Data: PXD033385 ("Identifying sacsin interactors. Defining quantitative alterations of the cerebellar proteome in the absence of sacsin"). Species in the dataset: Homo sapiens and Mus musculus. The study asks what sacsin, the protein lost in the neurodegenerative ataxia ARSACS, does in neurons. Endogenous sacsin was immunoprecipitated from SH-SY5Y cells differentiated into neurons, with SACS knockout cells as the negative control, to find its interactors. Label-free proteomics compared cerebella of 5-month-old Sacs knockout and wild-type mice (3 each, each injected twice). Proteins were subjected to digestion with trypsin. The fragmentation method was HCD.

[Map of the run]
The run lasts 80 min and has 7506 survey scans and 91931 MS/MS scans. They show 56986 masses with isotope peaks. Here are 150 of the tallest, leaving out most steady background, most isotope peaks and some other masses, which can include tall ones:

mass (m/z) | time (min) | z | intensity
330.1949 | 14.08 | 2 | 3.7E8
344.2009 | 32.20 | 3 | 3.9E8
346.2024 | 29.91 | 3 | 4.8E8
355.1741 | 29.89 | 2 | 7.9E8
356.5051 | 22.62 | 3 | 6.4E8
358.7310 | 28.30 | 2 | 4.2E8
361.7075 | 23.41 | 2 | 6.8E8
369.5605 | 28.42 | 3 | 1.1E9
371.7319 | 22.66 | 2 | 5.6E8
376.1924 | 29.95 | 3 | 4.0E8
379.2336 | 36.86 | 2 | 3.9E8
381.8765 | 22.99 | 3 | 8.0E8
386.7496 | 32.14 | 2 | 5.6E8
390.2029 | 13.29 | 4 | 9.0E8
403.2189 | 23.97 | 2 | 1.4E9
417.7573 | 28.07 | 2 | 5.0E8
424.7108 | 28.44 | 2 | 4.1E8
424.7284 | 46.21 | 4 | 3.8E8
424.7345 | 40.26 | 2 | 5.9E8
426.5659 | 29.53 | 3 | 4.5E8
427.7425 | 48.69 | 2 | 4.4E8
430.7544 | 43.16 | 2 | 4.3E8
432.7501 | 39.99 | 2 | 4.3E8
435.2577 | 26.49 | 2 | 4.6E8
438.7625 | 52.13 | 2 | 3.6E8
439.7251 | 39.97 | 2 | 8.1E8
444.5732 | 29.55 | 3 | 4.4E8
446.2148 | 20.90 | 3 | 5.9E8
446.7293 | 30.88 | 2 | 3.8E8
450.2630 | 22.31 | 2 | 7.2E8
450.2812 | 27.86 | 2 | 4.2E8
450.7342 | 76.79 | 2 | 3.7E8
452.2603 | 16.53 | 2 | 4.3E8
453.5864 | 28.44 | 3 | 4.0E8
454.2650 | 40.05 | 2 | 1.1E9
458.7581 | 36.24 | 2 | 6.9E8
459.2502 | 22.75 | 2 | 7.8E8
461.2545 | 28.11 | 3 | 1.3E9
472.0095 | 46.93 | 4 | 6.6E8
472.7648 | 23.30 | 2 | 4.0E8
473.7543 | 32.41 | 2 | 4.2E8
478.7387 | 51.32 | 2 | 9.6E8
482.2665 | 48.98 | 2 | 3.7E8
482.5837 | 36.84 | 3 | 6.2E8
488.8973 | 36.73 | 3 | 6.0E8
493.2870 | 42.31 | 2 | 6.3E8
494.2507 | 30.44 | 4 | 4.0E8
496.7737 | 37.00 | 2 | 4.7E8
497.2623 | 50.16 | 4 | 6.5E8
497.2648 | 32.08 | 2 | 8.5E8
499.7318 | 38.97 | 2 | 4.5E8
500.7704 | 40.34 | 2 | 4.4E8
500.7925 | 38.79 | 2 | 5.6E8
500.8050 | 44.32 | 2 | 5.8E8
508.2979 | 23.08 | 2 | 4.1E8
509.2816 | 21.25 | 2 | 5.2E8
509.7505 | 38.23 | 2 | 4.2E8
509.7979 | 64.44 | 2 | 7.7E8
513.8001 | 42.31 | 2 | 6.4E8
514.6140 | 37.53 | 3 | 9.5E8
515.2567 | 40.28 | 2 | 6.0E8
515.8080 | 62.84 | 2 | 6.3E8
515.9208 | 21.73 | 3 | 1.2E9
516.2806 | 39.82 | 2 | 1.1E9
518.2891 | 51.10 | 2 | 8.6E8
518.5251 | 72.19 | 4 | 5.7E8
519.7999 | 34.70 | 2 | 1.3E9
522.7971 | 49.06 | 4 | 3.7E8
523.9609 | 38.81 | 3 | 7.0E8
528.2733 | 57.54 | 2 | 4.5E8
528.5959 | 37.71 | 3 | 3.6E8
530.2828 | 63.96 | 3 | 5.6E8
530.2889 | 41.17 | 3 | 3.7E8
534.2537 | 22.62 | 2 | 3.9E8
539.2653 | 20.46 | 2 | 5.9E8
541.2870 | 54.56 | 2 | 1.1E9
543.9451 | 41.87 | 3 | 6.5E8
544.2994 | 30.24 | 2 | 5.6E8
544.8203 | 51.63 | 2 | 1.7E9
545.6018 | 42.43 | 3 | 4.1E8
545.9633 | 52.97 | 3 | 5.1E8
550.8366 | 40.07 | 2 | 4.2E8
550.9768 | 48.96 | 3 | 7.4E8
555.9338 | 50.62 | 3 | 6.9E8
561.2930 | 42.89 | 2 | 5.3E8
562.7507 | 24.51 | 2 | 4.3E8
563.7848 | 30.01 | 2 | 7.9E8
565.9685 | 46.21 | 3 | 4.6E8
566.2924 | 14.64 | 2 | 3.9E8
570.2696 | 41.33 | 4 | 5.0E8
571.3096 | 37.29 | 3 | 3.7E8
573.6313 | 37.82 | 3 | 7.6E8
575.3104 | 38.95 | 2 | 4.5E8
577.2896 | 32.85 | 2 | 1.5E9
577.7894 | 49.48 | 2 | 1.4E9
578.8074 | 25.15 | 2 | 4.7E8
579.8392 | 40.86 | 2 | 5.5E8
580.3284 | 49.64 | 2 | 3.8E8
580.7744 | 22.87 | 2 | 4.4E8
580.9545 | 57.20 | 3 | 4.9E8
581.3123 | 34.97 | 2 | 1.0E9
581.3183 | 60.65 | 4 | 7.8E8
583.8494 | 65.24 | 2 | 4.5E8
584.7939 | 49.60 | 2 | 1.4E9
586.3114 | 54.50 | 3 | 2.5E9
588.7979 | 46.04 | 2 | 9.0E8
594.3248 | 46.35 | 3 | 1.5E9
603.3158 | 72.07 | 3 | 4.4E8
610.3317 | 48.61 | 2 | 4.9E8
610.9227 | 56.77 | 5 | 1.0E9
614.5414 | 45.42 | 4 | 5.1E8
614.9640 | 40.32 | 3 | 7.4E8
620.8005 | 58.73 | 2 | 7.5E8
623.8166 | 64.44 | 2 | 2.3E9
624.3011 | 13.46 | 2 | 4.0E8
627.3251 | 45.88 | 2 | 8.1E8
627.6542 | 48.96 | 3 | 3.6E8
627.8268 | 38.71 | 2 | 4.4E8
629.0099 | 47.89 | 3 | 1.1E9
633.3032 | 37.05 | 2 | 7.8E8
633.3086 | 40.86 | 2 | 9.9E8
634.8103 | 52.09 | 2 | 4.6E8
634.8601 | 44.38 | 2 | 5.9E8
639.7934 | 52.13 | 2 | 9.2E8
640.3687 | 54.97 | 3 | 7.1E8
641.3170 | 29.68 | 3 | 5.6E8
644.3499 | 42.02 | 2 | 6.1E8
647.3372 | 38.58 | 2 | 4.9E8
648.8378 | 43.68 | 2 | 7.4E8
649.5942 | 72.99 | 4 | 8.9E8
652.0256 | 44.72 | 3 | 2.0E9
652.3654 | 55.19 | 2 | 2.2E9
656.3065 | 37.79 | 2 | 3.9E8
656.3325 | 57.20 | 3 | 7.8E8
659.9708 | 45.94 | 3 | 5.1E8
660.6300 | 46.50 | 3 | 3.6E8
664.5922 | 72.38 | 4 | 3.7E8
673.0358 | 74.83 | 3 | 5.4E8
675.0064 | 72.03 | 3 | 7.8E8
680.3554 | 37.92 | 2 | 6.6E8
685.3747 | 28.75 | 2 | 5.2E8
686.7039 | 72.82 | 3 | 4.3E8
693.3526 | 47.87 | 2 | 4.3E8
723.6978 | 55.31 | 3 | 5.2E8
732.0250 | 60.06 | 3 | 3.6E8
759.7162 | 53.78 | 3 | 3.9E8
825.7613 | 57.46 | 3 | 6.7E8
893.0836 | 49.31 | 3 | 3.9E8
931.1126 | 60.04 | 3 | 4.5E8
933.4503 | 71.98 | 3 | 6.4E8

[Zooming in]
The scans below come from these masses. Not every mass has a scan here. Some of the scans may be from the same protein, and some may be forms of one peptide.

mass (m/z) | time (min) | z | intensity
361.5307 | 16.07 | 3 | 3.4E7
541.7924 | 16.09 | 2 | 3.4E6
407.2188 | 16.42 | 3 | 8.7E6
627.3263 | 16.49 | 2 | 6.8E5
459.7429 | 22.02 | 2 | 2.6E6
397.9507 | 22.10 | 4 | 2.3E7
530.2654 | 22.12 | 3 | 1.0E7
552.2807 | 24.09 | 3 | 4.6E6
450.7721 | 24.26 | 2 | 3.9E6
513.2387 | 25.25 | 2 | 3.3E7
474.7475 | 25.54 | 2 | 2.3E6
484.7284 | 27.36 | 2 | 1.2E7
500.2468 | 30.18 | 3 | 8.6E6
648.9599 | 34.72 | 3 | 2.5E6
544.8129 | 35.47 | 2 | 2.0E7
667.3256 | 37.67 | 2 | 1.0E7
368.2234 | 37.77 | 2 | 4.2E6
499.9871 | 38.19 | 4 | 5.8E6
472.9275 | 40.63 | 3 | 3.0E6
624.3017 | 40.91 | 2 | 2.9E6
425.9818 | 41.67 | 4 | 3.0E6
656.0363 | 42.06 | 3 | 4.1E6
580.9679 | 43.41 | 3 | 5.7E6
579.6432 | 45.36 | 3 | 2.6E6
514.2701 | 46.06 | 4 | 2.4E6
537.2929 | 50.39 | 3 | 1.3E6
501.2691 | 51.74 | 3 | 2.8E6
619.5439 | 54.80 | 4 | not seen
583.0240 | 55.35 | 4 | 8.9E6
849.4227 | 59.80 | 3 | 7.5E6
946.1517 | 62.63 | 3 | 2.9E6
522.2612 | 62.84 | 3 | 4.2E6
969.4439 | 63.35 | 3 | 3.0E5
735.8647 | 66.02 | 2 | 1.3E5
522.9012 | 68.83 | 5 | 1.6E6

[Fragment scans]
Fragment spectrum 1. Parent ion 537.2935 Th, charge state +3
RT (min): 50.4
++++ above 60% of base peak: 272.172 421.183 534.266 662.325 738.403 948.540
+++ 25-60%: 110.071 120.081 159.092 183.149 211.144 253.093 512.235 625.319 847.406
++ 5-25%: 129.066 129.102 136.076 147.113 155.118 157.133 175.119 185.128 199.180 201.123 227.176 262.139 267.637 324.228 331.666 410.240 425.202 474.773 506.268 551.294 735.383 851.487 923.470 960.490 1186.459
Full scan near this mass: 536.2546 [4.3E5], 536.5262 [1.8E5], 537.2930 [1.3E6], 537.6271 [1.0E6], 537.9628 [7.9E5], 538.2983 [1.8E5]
Plausible peptides: {"HDPALQPLLISYDK": "very likely"}
Protein: Carbonic anhydrase 2 (Ca2, P00920)
Annotation:
  110.071 immonium H
  129.102 y1-H2O
  136.076 immonium Y
  147.113 y1
  157.133 internal AL-CO
  183.149 internal PL-CO
  185.128 internal AL
  199.180 internal LL-CO
  201.123 internal IS
  211.144 internal PL
  227.176 internal LL
  253.093 b2
  262.139 y2
  267.637 b5^2+
  324.228 internal PLL
  331.666 b6^2+
  410.240 internal PALQ
  421.183 b4
  425.202 y3
  474.773 y8^2+
  506.268 a5
  512.235 y4
  534.266 b5
  625.319 y5
  662.325 b6
  738.403 y6
  851.487 y7
  948.540 y8

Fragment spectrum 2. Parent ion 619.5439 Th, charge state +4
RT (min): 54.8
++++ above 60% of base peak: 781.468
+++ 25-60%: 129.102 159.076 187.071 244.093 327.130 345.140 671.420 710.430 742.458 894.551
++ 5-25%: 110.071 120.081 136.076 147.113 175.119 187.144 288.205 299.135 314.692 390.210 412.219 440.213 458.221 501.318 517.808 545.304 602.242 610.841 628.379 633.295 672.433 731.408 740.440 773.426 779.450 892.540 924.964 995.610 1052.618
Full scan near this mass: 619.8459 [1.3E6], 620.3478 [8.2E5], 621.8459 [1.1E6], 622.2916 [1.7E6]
Plausible peptides: {"NELTYQMEQDHNLQSVLQER": "very likely"}
Protein: ATP-dependent RNA helicase A (Dhx9, O70133)
Annotation:
  110.071 immonium H
  136.076 immonium Y
  175.119 y1
  244.093 b2
  440.213 b4-H2O
  458.221 b4
  545.304 y4
  731.408 y6

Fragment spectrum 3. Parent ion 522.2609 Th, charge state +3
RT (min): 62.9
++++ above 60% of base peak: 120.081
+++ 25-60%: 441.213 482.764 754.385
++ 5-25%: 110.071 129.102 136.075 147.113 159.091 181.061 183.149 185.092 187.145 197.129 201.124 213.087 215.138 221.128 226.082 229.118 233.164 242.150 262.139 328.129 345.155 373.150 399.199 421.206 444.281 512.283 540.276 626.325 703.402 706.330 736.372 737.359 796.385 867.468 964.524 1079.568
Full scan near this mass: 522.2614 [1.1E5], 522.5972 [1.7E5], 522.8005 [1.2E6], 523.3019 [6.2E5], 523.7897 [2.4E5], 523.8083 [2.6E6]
Plausible peptides: {"[-17.0265]-QNFIDPLQNLHDK": "near certain"}
Protein: Endophilin-A1 (Sh3gl2, Q62420)
Annotation:
  110.071 immonium H
  120.081 immonium F
  129.102 y1-H2O
  147.113 y1
  185.092 internal DP-CO
  201.124 internal ID-CO
  213.087 internal DP
  226.082 b2
  229.118 internal ID
  242.150 internal LQ
  262.139 y2
  345.155 a3
  373.150 b3
  399.199 y3
  482.764 y8^2+
  512.283 y4
  540.276 y9^2+
  626.325 y5
  736.372 y6-H2O
  737.359 y6-NH3
  754.385 y6
  867.468 y7
  964.524 y8

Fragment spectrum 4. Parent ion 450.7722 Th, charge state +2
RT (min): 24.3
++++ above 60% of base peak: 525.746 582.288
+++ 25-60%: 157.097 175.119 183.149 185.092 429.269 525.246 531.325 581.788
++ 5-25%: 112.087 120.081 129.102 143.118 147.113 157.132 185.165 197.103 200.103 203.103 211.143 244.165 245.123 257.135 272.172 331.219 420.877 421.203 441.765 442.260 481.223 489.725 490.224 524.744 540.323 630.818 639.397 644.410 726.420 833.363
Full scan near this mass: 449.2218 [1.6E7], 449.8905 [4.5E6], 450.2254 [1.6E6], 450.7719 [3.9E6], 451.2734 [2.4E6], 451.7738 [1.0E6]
Plausible peptides: {"[+43.0058]-GRIGIVSR": "toss-up"}
Protein: Succinate--CoA ligase [ADP/GDP-forming] subunit alpha, mitochondrial (Suclg1, Q9WUM5), if the peptide is right
Annotation:
  112.087 immonium R-NH3
  175.119 y1
  245.123 y2-NH3
  257.135 b2
  441.765 parent-H2O^2+
  442.260 parent-NH3^2+
  531.325 y5
  540.323 b5
  639.397 b6
  644.410 y6
  726.420 b7

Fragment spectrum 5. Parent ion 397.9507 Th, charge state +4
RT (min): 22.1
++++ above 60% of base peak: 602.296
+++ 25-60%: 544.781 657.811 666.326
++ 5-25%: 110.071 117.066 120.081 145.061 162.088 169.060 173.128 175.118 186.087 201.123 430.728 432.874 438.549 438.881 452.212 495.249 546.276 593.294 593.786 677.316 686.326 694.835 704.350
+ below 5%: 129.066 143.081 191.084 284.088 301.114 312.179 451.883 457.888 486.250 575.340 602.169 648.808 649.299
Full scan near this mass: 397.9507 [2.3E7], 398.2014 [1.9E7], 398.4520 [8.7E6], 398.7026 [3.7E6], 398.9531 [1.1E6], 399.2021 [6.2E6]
Plausible peptides: {"LSGQDVERGTFSHR": "near certain"}
Protein: 2-oxoglutarate dehydrogenase complex component E1 (Ogdh, Q60597) (or a close relative)
Annotation:
  110.071 immonium H
  117.066 internal SG-CO
  120.081 immonium F
  145.061 internal SG
  173.128 a2
  175.118 y1
  186.087 internal GQ
  201.123 b2
  301.114 internal GQD
  312.179 y2
  430.728 y7^2+
  495.249 y8^2+
  544.781 y9^2+
  546.276 y4
  593.294 y10-H2O^2+
  593.786 y10-NH3^2+
  602.296 y10^2+
  657.811 y11-NH3^2+
  666.326 y11^2+
  694.835 y12^2+
  704.350 y6

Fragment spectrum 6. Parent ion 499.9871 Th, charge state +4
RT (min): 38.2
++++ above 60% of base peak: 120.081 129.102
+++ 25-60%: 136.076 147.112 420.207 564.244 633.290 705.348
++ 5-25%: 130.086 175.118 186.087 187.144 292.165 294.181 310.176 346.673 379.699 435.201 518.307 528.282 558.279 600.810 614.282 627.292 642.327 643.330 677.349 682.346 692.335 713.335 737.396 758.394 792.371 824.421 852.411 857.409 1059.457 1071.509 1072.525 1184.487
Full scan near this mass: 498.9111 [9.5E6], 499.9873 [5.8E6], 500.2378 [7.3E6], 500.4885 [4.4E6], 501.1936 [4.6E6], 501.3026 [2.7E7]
Plausible peptides: {"VGGAEGTKLDDDFKEMER": "near certain"}
Protein: Endophilin-A1 (Sh3gl2, Q62420)
Annotation:
  120.081 immonium F
  129.102 a2
  175.118 y1
  186.087 internal GGA
  346.673 y5^2+
  420.207 y6^2+
  435.201 y3
  564.244 y4
  614.282 y16^3+
  633.290 y17^3+
  682.346 b8-H2O
  692.335 y5
  713.335 y11^2+
  792.371 y13^2+
  1184.487 y9

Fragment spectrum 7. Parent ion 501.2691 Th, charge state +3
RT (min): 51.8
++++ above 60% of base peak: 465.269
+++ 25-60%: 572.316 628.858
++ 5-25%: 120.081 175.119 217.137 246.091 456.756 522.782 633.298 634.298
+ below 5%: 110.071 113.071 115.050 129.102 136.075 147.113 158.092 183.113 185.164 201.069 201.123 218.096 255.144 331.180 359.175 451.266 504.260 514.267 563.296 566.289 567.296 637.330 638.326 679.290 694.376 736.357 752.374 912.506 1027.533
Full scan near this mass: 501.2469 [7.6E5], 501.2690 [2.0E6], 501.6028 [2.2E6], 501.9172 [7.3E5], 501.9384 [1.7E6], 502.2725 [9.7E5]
Plausible peptides: {"GGMIVDPLRSGFPR": "near certain"}
Protein: Proteasome inhibitor PI31 subunit (Psmf1, Q8BHL8)
Annotation:
  115.050 b2
  120.081 immonium F
  158.092 y1-NH3
  175.119 y1
  218.096 a3
  246.091 b3
  255.144 y2-NH3
  331.180 a4
  359.175 b4
  456.756 y8-NH3^2+
  465.269 y8^2+
  514.267 y9-NH3^2+
  522.782 y9^2+
  563.296 y5
  572.316 y10^2+
  628.858 y11^2+
  694.376 y12^2+
  912.506 y8-NH3
  1027.533 y9-NH3

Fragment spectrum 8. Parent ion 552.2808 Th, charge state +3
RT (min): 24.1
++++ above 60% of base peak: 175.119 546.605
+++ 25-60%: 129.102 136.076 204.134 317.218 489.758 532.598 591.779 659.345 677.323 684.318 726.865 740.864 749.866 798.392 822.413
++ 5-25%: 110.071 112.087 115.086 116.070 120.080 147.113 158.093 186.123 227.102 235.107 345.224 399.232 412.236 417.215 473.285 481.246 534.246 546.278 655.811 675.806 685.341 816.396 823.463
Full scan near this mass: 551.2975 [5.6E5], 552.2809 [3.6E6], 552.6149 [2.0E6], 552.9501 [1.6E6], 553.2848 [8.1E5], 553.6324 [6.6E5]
Plausible peptides: {"RELYDRYGEQGLR": "near certain"}
Protein: DnaJ homolog subfamily A member 2 (Dnaja2, Q9QYJ0)
Annotation:
  112.087 immonium R-NH3
  136.076 immonium Y
  158.093 y1-NH3
  175.119 y1
  345.224 y3
  399.232 b3
  417.215 b6^2+
  473.285 y4
  481.246 y8-NH3^2+
  489.758 y8^2+
  546.278 parent-H2O^3+
  546.605 parent-NH3^3+
  591.779 b9^2+
  655.811 b10^2+
  659.345 y6
  675.806 b11-NH3^2+
  677.323 b5
  684.318 b11^2+
  685.341 y11^2+
  740.864 b12^2+
  749.866 y12^2+
  816.396 b6-NH3
  822.413 y7

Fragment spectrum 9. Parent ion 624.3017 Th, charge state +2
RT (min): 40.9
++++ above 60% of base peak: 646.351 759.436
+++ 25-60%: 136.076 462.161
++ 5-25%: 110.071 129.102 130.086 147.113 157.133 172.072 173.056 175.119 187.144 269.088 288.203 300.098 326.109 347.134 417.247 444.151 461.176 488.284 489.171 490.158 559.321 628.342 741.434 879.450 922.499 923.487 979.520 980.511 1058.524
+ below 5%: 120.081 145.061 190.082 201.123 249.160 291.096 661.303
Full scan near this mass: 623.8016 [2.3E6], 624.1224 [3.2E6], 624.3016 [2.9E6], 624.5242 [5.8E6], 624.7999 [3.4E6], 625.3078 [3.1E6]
Plausible peptides: {"D[-18.0106]GNGYISAAELR": "toss-up"}
Protein: Calmodulin-1 (Calm1, P0DP26), if the peptide is right
Annotation:
  136.076 immonium Y
  172.072 internal GN
  175.119 y1
  201.123 internal IS
  269.088 b3
  288.203 y2
  326.109 b4
  417.247 y3
  461.176 a5
  488.284 y4
  489.171 b5
  559.321 y5
  628.342 y6-H2O
  646.351 y6
  759.436 y7
  922.499 y8
  979.520 y9

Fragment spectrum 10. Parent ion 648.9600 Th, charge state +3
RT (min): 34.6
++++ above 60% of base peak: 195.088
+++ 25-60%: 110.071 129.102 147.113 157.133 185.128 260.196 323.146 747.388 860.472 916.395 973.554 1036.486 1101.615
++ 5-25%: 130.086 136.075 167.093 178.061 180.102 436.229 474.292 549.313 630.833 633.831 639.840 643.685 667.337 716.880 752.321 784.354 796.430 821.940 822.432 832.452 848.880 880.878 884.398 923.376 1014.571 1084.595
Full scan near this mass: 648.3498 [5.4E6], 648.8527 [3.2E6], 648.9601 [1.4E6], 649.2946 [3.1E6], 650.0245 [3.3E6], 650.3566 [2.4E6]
Plausible peptides: {"LAEQAERYDEM[+15.9949]VESMK": "likely", "LAEQAERYDEMVESM[+15.9949]K": "long shot"}
Positional isomers that this scan does not fully resolve.
Protein: 14-3-3 protein epsilon (Ywhae, P62259)
Annotation, taking the likeliest candidate:
  129.102 y1-H2O
  130.086 y1-NH3
  136.075 immonium Y
  147.113 y1
  157.133 a2
  185.128 b2
  752.321 y12^2+
  848.880 y14-CH4SO^2+
  880.878 y14^2+
  884.398 y15-CH4SO^2+
  916.395 y15^2+
Likely interfering peptide: GHQLLSADVDIK/2 at m/z 648.35, with b2 195.088, y2 260.196, b3 323.146, b4 436.229, y4 474.292, b5 549.313, y7 747.388, y8 860.472, y9 973.554, y10 1101.615

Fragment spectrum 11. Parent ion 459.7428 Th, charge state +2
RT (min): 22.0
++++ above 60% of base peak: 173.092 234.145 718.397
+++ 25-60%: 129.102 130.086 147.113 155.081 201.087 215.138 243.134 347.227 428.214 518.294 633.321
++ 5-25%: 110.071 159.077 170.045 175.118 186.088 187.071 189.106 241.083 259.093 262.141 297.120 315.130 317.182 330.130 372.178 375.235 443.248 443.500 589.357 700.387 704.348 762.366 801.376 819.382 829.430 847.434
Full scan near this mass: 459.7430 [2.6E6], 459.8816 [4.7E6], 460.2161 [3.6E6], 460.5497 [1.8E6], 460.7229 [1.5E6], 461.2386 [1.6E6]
Plausible peptides: {"AEEELLSK": "near certain"}
Protein: MAP7 domain-containing protein 2 (Map7d2, A2AG50)
Annotation:
  129.102 y1-H2O
  130.086 y1-NH3
  147.113 y1
  173.092 a2
  201.087 b2
  215.138 internal EL-CO
  234.145 y2
  241.083 internal EE-H2O
  243.134 internal EL
  259.093 internal EE
  330.130 b3
  347.227 y3
  372.178 internal EEL
  443.248 internal ELLS
  589.357 y5
  700.387 y6-H2O
  718.397 y6
  829.430 y7-H2O
  847.434 y7

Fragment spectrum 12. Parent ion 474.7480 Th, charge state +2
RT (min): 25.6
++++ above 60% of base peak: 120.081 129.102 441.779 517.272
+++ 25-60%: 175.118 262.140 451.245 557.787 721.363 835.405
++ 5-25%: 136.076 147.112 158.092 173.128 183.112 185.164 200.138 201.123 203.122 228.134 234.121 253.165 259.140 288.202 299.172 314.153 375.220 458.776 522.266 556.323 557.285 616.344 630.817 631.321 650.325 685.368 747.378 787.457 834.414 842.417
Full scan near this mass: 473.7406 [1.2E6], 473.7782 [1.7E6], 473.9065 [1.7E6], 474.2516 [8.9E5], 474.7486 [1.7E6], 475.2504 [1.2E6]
Plausible peptides: {"LNAQEAFR": "near certain"}
Protein: Integrin beta-8 (Itgb8, Q0VBD0)
Annotation:
  120.081 immonium F
  158.092 y1-NH3
  175.118 y1
  200.138 a2
  228.134 b2
  299.172 b3
  522.266 y4
  650.325 y5
  721.363 y6
  835.405 y7

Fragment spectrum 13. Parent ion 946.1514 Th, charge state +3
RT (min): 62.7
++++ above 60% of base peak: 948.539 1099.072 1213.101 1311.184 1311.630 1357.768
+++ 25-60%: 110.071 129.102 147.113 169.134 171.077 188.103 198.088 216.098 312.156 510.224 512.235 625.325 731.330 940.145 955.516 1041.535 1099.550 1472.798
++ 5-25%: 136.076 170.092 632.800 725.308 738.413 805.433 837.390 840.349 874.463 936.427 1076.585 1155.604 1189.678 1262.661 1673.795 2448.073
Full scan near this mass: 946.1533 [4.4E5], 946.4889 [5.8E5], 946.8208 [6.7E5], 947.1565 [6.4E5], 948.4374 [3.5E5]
Compared with scan 1, the neutral mass is about 1226.57 Da heavier. The peaks in common include that scan's y1, y4, y5, y6 and y8.
Plausible peptides: {"QSPVDIDTATAQHDPALQPLLISYDK": "near certain"}
Protein: Carbonic anhydrase 2 (Ca2, P00920)
Annotation:
  110.071 immonium H
  129.102 y1-H2O
  136.076 immonium Y
  147.113 y1
  188.103 a2
  198.088 b2-H2O
  216.098 b2
  312.156 internal PVD
  510.224 b5-NH3
  512.235 y4
  625.325 y5
  731.330 b14-H2O^2+
  738.413 y6
  805.433 y14^2+
  936.427 b18-NH3^2+
  940.145 parent-H2O^3+
  948.539 y8
  955.516 y17^2+
  1041.535 y19^2+
  1076.585 y9
  1099.072 y20^2+
  1155.604 y21^2+
  1189.678 y10
  1213.101 y22^2+
  1262.661 y23^2+
  1311.184 y24^2+
  1357.768 y12
  1472.798 y13

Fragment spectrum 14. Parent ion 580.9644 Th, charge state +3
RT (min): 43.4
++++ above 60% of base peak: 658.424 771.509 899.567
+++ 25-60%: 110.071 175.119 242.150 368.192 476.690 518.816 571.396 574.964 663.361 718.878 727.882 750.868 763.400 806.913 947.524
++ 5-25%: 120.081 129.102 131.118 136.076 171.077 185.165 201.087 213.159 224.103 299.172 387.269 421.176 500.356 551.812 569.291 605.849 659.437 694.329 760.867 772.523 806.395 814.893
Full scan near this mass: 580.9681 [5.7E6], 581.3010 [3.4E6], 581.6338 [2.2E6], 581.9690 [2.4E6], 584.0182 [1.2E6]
Plausible peptides: {"QSAEDSSHQISALVLR": "near certain"}
Protein: Rab GTPase-binding effector protein 1 (Rabep1, O35551)
Annotation:
  110.071 immonium H
  175.119 y1
  185.165 internal LV-CO
  201.087 internal AE
  213.159 internal LV
  242.150 internal QI
  387.269 y3
  476.690 b9-H2O^2+
  500.356 y4
  518.816 y9^2+
  571.396 y5
  574.964 parent-H2O^3+
  605.849 y11^2+
  658.424 y6
  663.361 y12^2+
  718.878 y13-H2O^2+
  727.882 y13^2+
  763.400 y14^2+
  771.509 y7
  806.913 y15^2+
  899.567 y8

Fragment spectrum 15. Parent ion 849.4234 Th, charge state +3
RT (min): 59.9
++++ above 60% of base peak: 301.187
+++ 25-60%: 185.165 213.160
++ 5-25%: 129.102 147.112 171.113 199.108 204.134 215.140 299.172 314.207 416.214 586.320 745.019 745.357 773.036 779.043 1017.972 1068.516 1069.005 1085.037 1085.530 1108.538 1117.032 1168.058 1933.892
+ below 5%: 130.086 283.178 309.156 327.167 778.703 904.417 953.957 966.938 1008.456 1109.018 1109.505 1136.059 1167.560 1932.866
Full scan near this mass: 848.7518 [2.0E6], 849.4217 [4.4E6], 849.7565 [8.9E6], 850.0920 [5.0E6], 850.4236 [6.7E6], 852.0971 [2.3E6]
Plausible peptides: {"MTKLTEQSPEMQIEVPEQGRSK": "toss-up", "TIDAGC[+57.0215]KPYMAPERINPELNQK at M+1": "long shot"}
More than one peptide fits the precursor and some of the fragments.
Protein: Sorting nexin-31 (Snx31, Q6P8Y7), if the peptide is right
Annotation, taking the likeliest candidate:
  129.102 y1-H2O
  130.086 y1-NH3
  147.112 y1
  1085.037 y19-NH3^2+
  1085.530 y19-NH3^2+ iso1

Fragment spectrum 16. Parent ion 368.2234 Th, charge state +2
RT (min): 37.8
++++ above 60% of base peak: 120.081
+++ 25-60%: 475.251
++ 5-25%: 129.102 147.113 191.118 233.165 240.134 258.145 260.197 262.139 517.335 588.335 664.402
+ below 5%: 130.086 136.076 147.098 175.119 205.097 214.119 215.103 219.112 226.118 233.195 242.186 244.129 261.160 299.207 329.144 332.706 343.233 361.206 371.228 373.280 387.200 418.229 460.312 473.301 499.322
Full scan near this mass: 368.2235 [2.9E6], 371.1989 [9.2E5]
Plausible peptides: {"AFGSLLK": "near certain"}
Protein: 2-oxoglutarate dehydrogenase complex component E1 (Ogdh, Q60597) (or a close relative)
Annotation:
  120.081 immonium F
  129.102 y1-H2O
  130.086 y1-NH3
  147.113 y1
  191.118 a2
  205.097 internal FG
  219.112 b2
  240.134 internal GSL-H2O
  242.186 y2-H2O
  258.145 internal GSL
  260.197 y2
  332.706 y6^2+
  371.228 internal GSLL
  373.280 y3
  460.312 y4
  499.322 y5-H2O
  517.335 y5
  664.402 y6

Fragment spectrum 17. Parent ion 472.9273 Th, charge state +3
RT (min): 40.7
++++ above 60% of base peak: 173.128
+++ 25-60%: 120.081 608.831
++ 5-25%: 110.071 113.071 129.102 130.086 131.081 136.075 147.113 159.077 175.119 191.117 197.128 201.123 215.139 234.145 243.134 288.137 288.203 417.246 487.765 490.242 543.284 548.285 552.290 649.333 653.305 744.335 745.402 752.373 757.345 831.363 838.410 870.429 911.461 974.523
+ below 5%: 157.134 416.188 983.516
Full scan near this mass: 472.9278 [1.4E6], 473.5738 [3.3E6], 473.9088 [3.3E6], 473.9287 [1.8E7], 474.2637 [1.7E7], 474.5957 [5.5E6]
Plausible peptides: {"SLLEDENRLISK": "very likely"}
Protein: Metabotropic glycine receptor (Gpr158, Q8C419)
Annotation:
  129.102 y1-H2O
  130.086 y1-NH3
  147.113 y1
  173.128 a2
  201.123 b2
  215.139 internal LE-CO
  234.145 y2
  243.134 internal LE
  487.765 y8^2+
  543.284 y9-H2O^2+
  552.290 y9^2+
  608.831 y10^2+
  974.523 y8

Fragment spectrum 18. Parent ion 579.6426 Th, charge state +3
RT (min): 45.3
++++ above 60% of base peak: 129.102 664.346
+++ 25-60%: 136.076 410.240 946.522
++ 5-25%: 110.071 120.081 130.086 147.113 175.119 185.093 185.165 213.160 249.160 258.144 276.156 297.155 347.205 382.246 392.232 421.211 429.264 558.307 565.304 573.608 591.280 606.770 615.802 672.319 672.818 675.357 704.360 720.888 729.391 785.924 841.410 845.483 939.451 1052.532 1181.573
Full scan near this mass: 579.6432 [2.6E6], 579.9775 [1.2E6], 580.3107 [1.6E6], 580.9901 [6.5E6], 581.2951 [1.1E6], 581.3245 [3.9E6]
Plausible peptides: {"[-17.0265]-QGKIPDEELRQALEK": "very likely"}
Protein: Endophilin-A1 (Sh3gl2, Q62420) (or a close relative)
Annotation:
  129.102 y1-H2O
  130.086 y1-NH3
  147.113 y1
  258.144 y2-H2O
  276.156 y2
  297.155 b3
  382.246 a4
  392.232 b4-H2O
  410.240 b4
  429.264 y7^2+
  558.307 y9^2+
  664.346 y11^2+
  720.888 y12^2+

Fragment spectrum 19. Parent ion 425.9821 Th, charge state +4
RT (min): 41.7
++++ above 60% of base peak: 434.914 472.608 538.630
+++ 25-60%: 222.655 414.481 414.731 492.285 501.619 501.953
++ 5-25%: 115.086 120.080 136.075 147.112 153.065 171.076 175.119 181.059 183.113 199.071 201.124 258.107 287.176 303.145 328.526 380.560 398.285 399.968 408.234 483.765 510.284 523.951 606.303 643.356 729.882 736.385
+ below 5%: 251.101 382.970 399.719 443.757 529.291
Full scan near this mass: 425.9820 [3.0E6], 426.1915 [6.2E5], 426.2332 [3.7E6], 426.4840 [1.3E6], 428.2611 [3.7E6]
Plausible peptides: {"DT[-18.0106]SLYRPALEELRR": "toss-up", "D[-18.0106]TSLYRPALEELRR": "long shot"}
Positional isomers that this scan does not fully resolve.
Protein: 26S proteasome non-ATPase regulatory subunit 2 (Psmd2, Q8VDM4)
Annotation, taking the likeliest candidate:
  136.075 immonium Y
  171.076 a2
  175.119 y1
  181.059 b2-H2O
  183.113 internal SL-H2O
  199.071 b2
  201.124 internal SL
  222.655 y3^2+
  258.107 a3
  287.176 y4^2+
  328.526 y8^3+
  380.560 y9^3+
  434.914 y10^3+
  443.757 y7^2+
  472.608 y11^3+
  492.285 y8^2+
  501.619 y12^3+
  501.953 y12^3+ iso1
  643.356 y10-NH3^2+

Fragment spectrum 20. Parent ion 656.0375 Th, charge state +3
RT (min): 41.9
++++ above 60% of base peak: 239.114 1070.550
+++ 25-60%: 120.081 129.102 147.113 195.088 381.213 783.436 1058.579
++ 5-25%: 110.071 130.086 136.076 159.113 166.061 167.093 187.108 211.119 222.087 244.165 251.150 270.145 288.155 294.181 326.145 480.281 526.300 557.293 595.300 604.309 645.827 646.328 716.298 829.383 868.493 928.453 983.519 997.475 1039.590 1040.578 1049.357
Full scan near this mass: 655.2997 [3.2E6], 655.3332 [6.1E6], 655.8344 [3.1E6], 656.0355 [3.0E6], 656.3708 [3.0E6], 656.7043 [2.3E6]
Plausible peptides: {"SVTLPASSALSANKIPGPQK": "very likely"}
Protein: Metabotropic glycine receptor (Gpr158, Q8C419)
Annotation:
  129.102 y1-H2O
  130.086 y1-NH3
  147.113 y1
  159.113 a2
  187.108 b2
  270.145 b3-H2O
  288.155 b3
  480.281 b5-H2O
  526.300 y5
  783.436 y16^2+
  1039.590 y10

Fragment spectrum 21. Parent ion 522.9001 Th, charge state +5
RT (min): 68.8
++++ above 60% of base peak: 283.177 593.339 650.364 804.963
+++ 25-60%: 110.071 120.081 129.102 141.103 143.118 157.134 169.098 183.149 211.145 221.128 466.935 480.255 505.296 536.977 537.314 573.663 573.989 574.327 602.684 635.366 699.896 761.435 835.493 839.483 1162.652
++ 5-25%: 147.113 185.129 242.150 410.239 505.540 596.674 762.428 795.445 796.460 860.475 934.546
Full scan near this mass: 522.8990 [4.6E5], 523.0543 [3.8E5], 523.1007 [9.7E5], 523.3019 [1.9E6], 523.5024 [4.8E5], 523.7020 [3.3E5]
Plausible peptides: {"AVTHAIPALQPIVHDLFVLRGTNK": "very likely"}
Protein: Huntingtin (Htt, P42859)
Annotation:
  110.071 immonium H
  120.081 immonium F
  129.102 y1-H2O
  141.103 internal PA-CO
  143.118 a2
  147.113 y1
  157.134 internal AI-CO
  169.098 internal PA
  183.149 internal IP-CO
  185.129 internal AI
  211.145 internal IP
  242.150 internal LQ
  410.239 internal PALQ
  466.935 y12^3+
  480.255 b5
  536.977 y14^3+
  537.314 y14^3+ iso1
  593.339 b6
  650.364 y11^2+
  699.896 y12^2+
  761.435 b8
  796.460 y14-NH3^2+
  804.963 y14^2+
  860.475 y15-NH3^2+
  934.546 y8
  1162.652 y10

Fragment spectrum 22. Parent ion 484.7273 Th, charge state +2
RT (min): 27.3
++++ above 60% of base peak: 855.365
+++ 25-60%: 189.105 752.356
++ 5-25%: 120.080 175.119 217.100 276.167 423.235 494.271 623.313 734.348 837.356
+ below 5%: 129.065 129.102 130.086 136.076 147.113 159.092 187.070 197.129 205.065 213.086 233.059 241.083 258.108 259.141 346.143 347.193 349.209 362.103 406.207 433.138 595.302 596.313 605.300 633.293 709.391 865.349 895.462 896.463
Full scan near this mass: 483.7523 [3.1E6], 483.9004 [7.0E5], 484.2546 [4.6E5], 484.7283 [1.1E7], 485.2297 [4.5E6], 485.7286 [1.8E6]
Plausible peptides: {"ICEEAFTR": "near certain"}
Protein: 2-oxoglutarate dehydrogenase complex component E1 (Ogdh, Q60597)
Annotation:
  120.080 immonium F
  175.119 y1
  189.105 a2
  205.065 internal CE-CO
  217.100 b2
  233.059 internal CE
  259.141 y2-NH3
  276.167 y2
  346.143 b3
  362.103 internal CEE
  406.207 y3-NH3
  423.235 y3
  433.138 internal CEEA
  494.271 y4
  605.300 y5-H2O
  623.313 y5
  734.348 y6-H2O
  752.356 y6
  837.356 y7-H2O
  855.365 y7

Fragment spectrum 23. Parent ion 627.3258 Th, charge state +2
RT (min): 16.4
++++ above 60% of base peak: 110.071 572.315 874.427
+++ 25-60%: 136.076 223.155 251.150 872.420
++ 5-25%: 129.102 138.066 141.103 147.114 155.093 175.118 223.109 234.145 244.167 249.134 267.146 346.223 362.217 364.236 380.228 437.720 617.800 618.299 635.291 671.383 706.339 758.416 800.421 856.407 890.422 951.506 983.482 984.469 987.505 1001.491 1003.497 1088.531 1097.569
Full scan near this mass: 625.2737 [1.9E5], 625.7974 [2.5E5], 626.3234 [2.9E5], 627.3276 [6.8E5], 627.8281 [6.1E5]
Plausible peptides: {"H[+15.9949]LIPAANTGESK": "toss-up"}
Protein: 14-3-3 protein epsilon (Ywhae, P62259), if the peptide is right
Annotation:
  110.071 immonium H
  129.102 y1-H2O
  147.114 y1
  234.145 y2
  249.134 b2-H2O
  267.146 b2
  362.217 b3-H2O
  380.228 b3
  437.720 y9^2+
  635.291 y6
  706.339 y7
  856.407 y9-H2O
  874.427 y9
  987.505 y10
  1003.497 b10-NH3

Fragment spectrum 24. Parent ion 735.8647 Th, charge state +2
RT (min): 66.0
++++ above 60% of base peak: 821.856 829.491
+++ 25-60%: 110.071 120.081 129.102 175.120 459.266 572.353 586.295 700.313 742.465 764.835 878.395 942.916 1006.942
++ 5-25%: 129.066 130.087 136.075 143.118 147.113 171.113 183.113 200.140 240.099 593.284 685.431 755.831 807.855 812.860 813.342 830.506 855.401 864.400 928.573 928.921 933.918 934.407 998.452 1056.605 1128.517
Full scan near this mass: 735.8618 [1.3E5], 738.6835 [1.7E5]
Plausible peptides: unassigned

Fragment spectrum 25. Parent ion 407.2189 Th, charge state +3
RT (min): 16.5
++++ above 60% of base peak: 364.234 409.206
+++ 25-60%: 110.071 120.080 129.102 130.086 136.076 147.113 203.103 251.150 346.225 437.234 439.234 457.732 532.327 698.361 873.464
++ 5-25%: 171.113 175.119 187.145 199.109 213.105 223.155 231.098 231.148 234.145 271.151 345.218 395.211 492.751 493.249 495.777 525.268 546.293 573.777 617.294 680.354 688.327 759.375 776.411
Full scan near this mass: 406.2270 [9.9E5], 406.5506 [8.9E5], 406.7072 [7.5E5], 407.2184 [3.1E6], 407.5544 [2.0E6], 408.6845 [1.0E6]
Plausible peptides: {"HLIPAANT[-18.0106]GESK": "toss-up", "HLIPAANTGE[-18.0106]SK": "long shot"}
Positional isomers that this scan does not fully resolve.
Protein: 14-3-3 protein epsilon (Ywhae, P62259)
Annotation, taking the likeliest candidate:
  110.071 immonium H
  129.102 y1-H2O
  130.086 y1-NH3
  147.113 y1
  223.155 a2
  231.148 b4^2+
  234.145 y2
  251.150 b2
  346.225 b3-H2O
  364.234 b3
  532.327 b5
  617.294 y6
  688.327 y7
  759.375 y8

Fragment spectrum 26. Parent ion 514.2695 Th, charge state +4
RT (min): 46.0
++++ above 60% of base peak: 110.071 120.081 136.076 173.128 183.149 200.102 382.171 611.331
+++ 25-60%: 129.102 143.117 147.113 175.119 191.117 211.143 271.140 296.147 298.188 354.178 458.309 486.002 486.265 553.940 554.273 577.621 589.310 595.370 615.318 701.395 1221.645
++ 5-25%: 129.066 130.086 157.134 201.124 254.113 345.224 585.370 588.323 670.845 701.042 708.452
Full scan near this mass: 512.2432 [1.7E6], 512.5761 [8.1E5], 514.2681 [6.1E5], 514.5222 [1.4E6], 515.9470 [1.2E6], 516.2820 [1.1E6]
Plausible peptides: {"IPLAN[+0.9840]GHEPDETALHLAVR": "very likely"}
Protein: Arf-GAP with SH3 domain, ANK repeat and PH domain-containing protein 2 (Asap2, Q7SIG6)
Annotation:
  110.071 immonium H
  175.119 y1
  183.149 a2
  211.143 b2
  298.188 y5^2+
  345.224 y3
  458.309 y4
  486.002 y18^4+
  553.940 y15^3+
  554.273 y15^3+ iso1
  577.621 y16^3+
  595.370 y5
  611.331 y11^2+
  615.318 y17^3+
  708.452 y6
  1221.645 y11

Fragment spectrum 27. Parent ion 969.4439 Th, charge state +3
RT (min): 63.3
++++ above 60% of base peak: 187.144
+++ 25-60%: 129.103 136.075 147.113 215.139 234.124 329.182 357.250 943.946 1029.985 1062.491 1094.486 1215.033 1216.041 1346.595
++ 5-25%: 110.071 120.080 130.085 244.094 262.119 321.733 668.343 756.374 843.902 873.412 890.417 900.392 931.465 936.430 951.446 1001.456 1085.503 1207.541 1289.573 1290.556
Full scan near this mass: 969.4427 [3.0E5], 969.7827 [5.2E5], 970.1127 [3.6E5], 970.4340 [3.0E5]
Plausible peptides: {"TLNFNEEGDAEEAMVDNW[+31.9898]RPAQPLK": "long shot", "TLNFNEEGDAEEAM[+31.9898]VDNWRPAQPLK": "long shot"}
Positional isomers that this scan does not fully resolve.
Protein: Carbonic anhydrase 2 (Ca2, P00920), if the peptide is right
Annotation, taking the likeliest candidate:
  120.080 immonium F
  129.103 y1-H2O
  130.085 y1-NH3
  147.113 y1
  187.144 a2
  215.139 b2
  234.124 internal NF-CO
  244.094 internal NE
  262.119 internal NF
  329.182 b3
  357.250 y3
  843.902 y14^2+
  943.946 y16^2+
  1001.456 y17^2+
  1029.985 y18^2+
  1085.503 y19-H2O^2+
  1094.486 y19^2+
  1207.541 y21-NH3^2+
  1216.041 y21^2+
  1289.573 y22^2+
  1346.595 y23^2+

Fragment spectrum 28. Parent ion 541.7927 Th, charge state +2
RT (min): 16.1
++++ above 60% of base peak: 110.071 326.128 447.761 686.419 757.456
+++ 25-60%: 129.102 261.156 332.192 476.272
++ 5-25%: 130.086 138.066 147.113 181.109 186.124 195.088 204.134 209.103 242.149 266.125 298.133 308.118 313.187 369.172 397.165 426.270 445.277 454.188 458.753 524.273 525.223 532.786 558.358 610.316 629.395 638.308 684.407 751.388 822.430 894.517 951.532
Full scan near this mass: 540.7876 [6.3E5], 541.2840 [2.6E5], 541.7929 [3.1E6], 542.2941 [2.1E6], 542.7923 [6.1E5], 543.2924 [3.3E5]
Plausible peptides: {"MGHAGAIIAGGK": "near certain"}
Protein: Succinate--CoA ligase [ADP/GDP-forming] subunit alpha, mitochondrial (Suclg1, Q9WUM5)
Annotation:
  110.071 immonium H
  129.102 y1-H2O
  130.086 y1-NH3
  147.113 y1
  181.109 internal HA-CO
  186.124 y2-H2O
  195.088 internal GH
  204.134 y2
  209.103 internal HA
  242.149 internal GAI
  261.156 y3
  266.125 internal GHA
  298.133 a3
  308.118 b3-H2O
  313.187 internal AGAI
  326.128 b3
  332.192 y4
  369.172 a4
  397.165 b4
  445.277 y5
  447.761 y10^2+
  454.188 b5
  476.272 y11^2+
  525.223 b6
  532.786 parent-H2O^2+
  558.358 y6
  610.316 a7
  629.395 y7
  638.308 b7
  686.419 y8
  751.388 b8
  757.456 y9
  822.430 b9
  894.517 y10
  951.532 y11

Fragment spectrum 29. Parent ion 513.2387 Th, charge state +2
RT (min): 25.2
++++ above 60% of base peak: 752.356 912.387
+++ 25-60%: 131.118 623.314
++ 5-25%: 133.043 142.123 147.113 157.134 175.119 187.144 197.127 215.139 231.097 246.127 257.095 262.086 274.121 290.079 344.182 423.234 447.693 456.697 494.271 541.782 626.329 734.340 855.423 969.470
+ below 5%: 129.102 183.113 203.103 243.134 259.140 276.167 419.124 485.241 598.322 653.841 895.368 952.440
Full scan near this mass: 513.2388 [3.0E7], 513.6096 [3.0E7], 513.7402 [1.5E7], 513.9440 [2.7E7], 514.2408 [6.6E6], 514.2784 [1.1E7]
Against scan 22, this peptide measures about 57.02 Da heavier. Recurring here: that scan's y1, y2, y3, y4, y5 and y6. Shifted by that mass: that scan's b2 to 274.121, y7 to 912.387.
Plausible peptides: {"IC[+57.0215]EEAFTR": "near certain"}
Protein: 2-oxoglutarate dehydrogenase complex component E1 (Ogdh, Q60597)
Annotation:
  133.043 immonium C(cam)
  175.119 y1
  246.127 a2
  259.140 y2-NH3
  262.086 internal C[+57.0215]E-CO
  274.121 b2
  276.167 y2
  290.079 internal C[+57.0215]E
  419.124 internal C[+57.0215]EE
  423.234 y3
  447.693 y7-H2O^2+
  456.697 y7^2+
  494.271 y4
  623.314 y5
  734.340 y6-H2O
  752.356 y6
  895.368 y7-NH3
  912.387 y7

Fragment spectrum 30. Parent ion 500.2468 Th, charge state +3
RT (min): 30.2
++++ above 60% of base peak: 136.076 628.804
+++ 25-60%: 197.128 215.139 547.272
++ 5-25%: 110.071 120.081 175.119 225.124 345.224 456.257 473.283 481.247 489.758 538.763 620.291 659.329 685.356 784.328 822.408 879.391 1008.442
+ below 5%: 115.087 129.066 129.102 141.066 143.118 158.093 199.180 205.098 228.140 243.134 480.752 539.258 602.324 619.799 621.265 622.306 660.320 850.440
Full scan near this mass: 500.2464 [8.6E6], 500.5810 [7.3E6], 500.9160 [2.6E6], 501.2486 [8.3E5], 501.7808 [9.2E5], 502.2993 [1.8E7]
Compared with scan 8, the neutral mass is about 156.10 Da lighter. Recurring here: scan 8's y1, y3, y4, y7 and y8^2+. Moved by the same mass: that scan's b3 to 243.134 (b2 here).
Plausible peptides: {"ELYDRYGEQGLR": "near certain"}
Protein: DnaJ homolog subfamily A member 2 (Dnaja2, Q9QYJ0)
Annotation:
  136.076 immonium Y
  158.093 y1-NH3
  175.119 y1
  215.139 a2
  225.124 b2-H2O
  243.134 b2
  345.224 y3
  456.257 y4-NH3
  473.283 y4
  480.752 y8-H2O^2+
  481.247 y8-NH3^2+
  489.758 y8^2+
  538.763 y9-NH3^2+
  547.272 y9^2+
  602.324 y5
  619.799 y10-H2O^2+
  620.291 y10-NH3^2+
  628.804 y10^2+
  822.408 y7
  879.391 b7-H2O
  1008.442 b8-H2O

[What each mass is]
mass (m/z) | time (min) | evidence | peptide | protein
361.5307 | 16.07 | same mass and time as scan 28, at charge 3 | MGHAGAIIAGGK | Suclg1
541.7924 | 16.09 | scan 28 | MGHAGAIIAGGK | Suclg1
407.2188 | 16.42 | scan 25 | HLIPAANT[-18.0106]GESK (site uncertain) | Ywhae
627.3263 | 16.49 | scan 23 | H[+15.9949]LIPAANTGESK (uncertain) | Ywhae, if the peptide is right
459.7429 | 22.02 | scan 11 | AEEELLSK | Map7d2
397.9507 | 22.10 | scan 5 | LSGQDVERGTFSHR | Ogdh (or a close relative)
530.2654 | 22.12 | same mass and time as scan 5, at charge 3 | LSGQDVERGTFSHR | Ogdh (or a close relative)
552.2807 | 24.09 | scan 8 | RELYDRYGEQGLR | Dnaja2
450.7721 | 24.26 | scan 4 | [+43.0058]-GRIGIVSR (uncertain) | Suclg1, if the peptide is right
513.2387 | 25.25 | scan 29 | IC[+57.0215]EEAFTR | Ogdh
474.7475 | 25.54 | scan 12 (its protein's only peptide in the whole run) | LNAQEAFR | Itgb8 (rests on one peptide)
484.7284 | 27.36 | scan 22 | ICEEAFTR | Ogdh
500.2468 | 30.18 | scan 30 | ELYDRYGEQGLR | Dnaja2
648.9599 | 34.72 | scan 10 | LAEQAERYDEM[+15.9949]VESMK (site uncertain) | Ywhae
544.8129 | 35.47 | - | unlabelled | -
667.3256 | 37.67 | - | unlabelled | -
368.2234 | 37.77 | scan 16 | AFGSLLK | Ogdh (or a close relative)
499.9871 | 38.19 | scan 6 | VGGAEGTKLDDDFKEMER | Sh3gl2
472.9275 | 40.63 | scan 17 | SLLEDENRLISK | Gpr158
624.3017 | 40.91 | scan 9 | D[-18.0106]GNGYISAAELR (uncertain) | Calm1, if the peptide is right
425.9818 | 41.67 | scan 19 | DT[-18.0106]SLYRPALEELRR (site uncertain) | Psmd2
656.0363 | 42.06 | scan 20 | SVTLPASSALSANKIPGPQK | Gpr158
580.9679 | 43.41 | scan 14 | QSAEDSSHQISALVLR | Rabep1
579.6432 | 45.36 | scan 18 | [-17.0265]-QGKIPDEELRQALEK | Sh3gl2 (or a close relative)
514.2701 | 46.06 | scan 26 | IPLAN[+0.9840]GHEPDETALHLAVR | Asap2
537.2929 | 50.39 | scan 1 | HDPALQPLLISYDK | Ca2
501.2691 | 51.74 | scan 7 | GGMIVDPLRSGFPR | Psmf1
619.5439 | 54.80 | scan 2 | NELTYQMEQDHNLQSVLQER | Dhx9
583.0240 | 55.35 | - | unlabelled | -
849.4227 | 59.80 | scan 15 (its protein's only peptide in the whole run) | MTKLTEQSPEMQIEVPEQGRSK (uncertain) | Snx31, if the peptide is right (rests on one peptide)
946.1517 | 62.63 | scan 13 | QSPVDIDTATAQHDPALQPLLISYDK | Ca2
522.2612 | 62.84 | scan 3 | [-17.0265]-QNFIDPLQNLHDK | Sh3gl2
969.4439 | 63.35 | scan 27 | TLNFNEEGDAEEAMVDNW[+31.9898]RPAQPLK (only a guess) | Ca2, if the peptide is right
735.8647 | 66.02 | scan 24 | unlabelled | -
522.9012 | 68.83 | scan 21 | AVTHAIPALQPIVHDLFVLRGTNK | Htt

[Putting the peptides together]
- Scans 1 and 13: 2 peptides of Carbonic anhydrase 2 (Ca2, P00920). These scans cover residues 28-53 of its 260 residues. Scan 27 may belong here too.
- Scans 3, 6 and 18: 3 peptides of Endophilin-A1 (Sh3gl2, Q62420). These scans cover residues 21-38, 137-149 and 175-189 of its 352 residues. 1 of the peptides could also come from a close relative.
- Scans 5, 16, 22 and 29: 3 peptides of 2-oxoglutarate dehydrogenase complex component E1 (Ogdh, Q60597). These scans cover residues 565-572, 660-666 and 673-686 of its 1023 residues. 2 of the peptides could also come from a close relative.
- Scans 8 and 30: 2 peptides of DnaJ homolog subfamily A member 2 (Dnaja2, Q9QYJ0). These scans cover residues 63-75 of its 412 residues.
- Scans 10 and 25: 2 peptides of 14-3-3 protein epsilon (Ywhae, P62259). These scans cover residues 13-28 and 107-118 of its 255 residues. Scan 23 may belong here too.
- Scans 17 and 20: 2 peptides of Metabotropic glycine receptor (Gpr158, Q8C419). These scans cover residues 1074-1085 and 1181-1200 of its 1200 residues.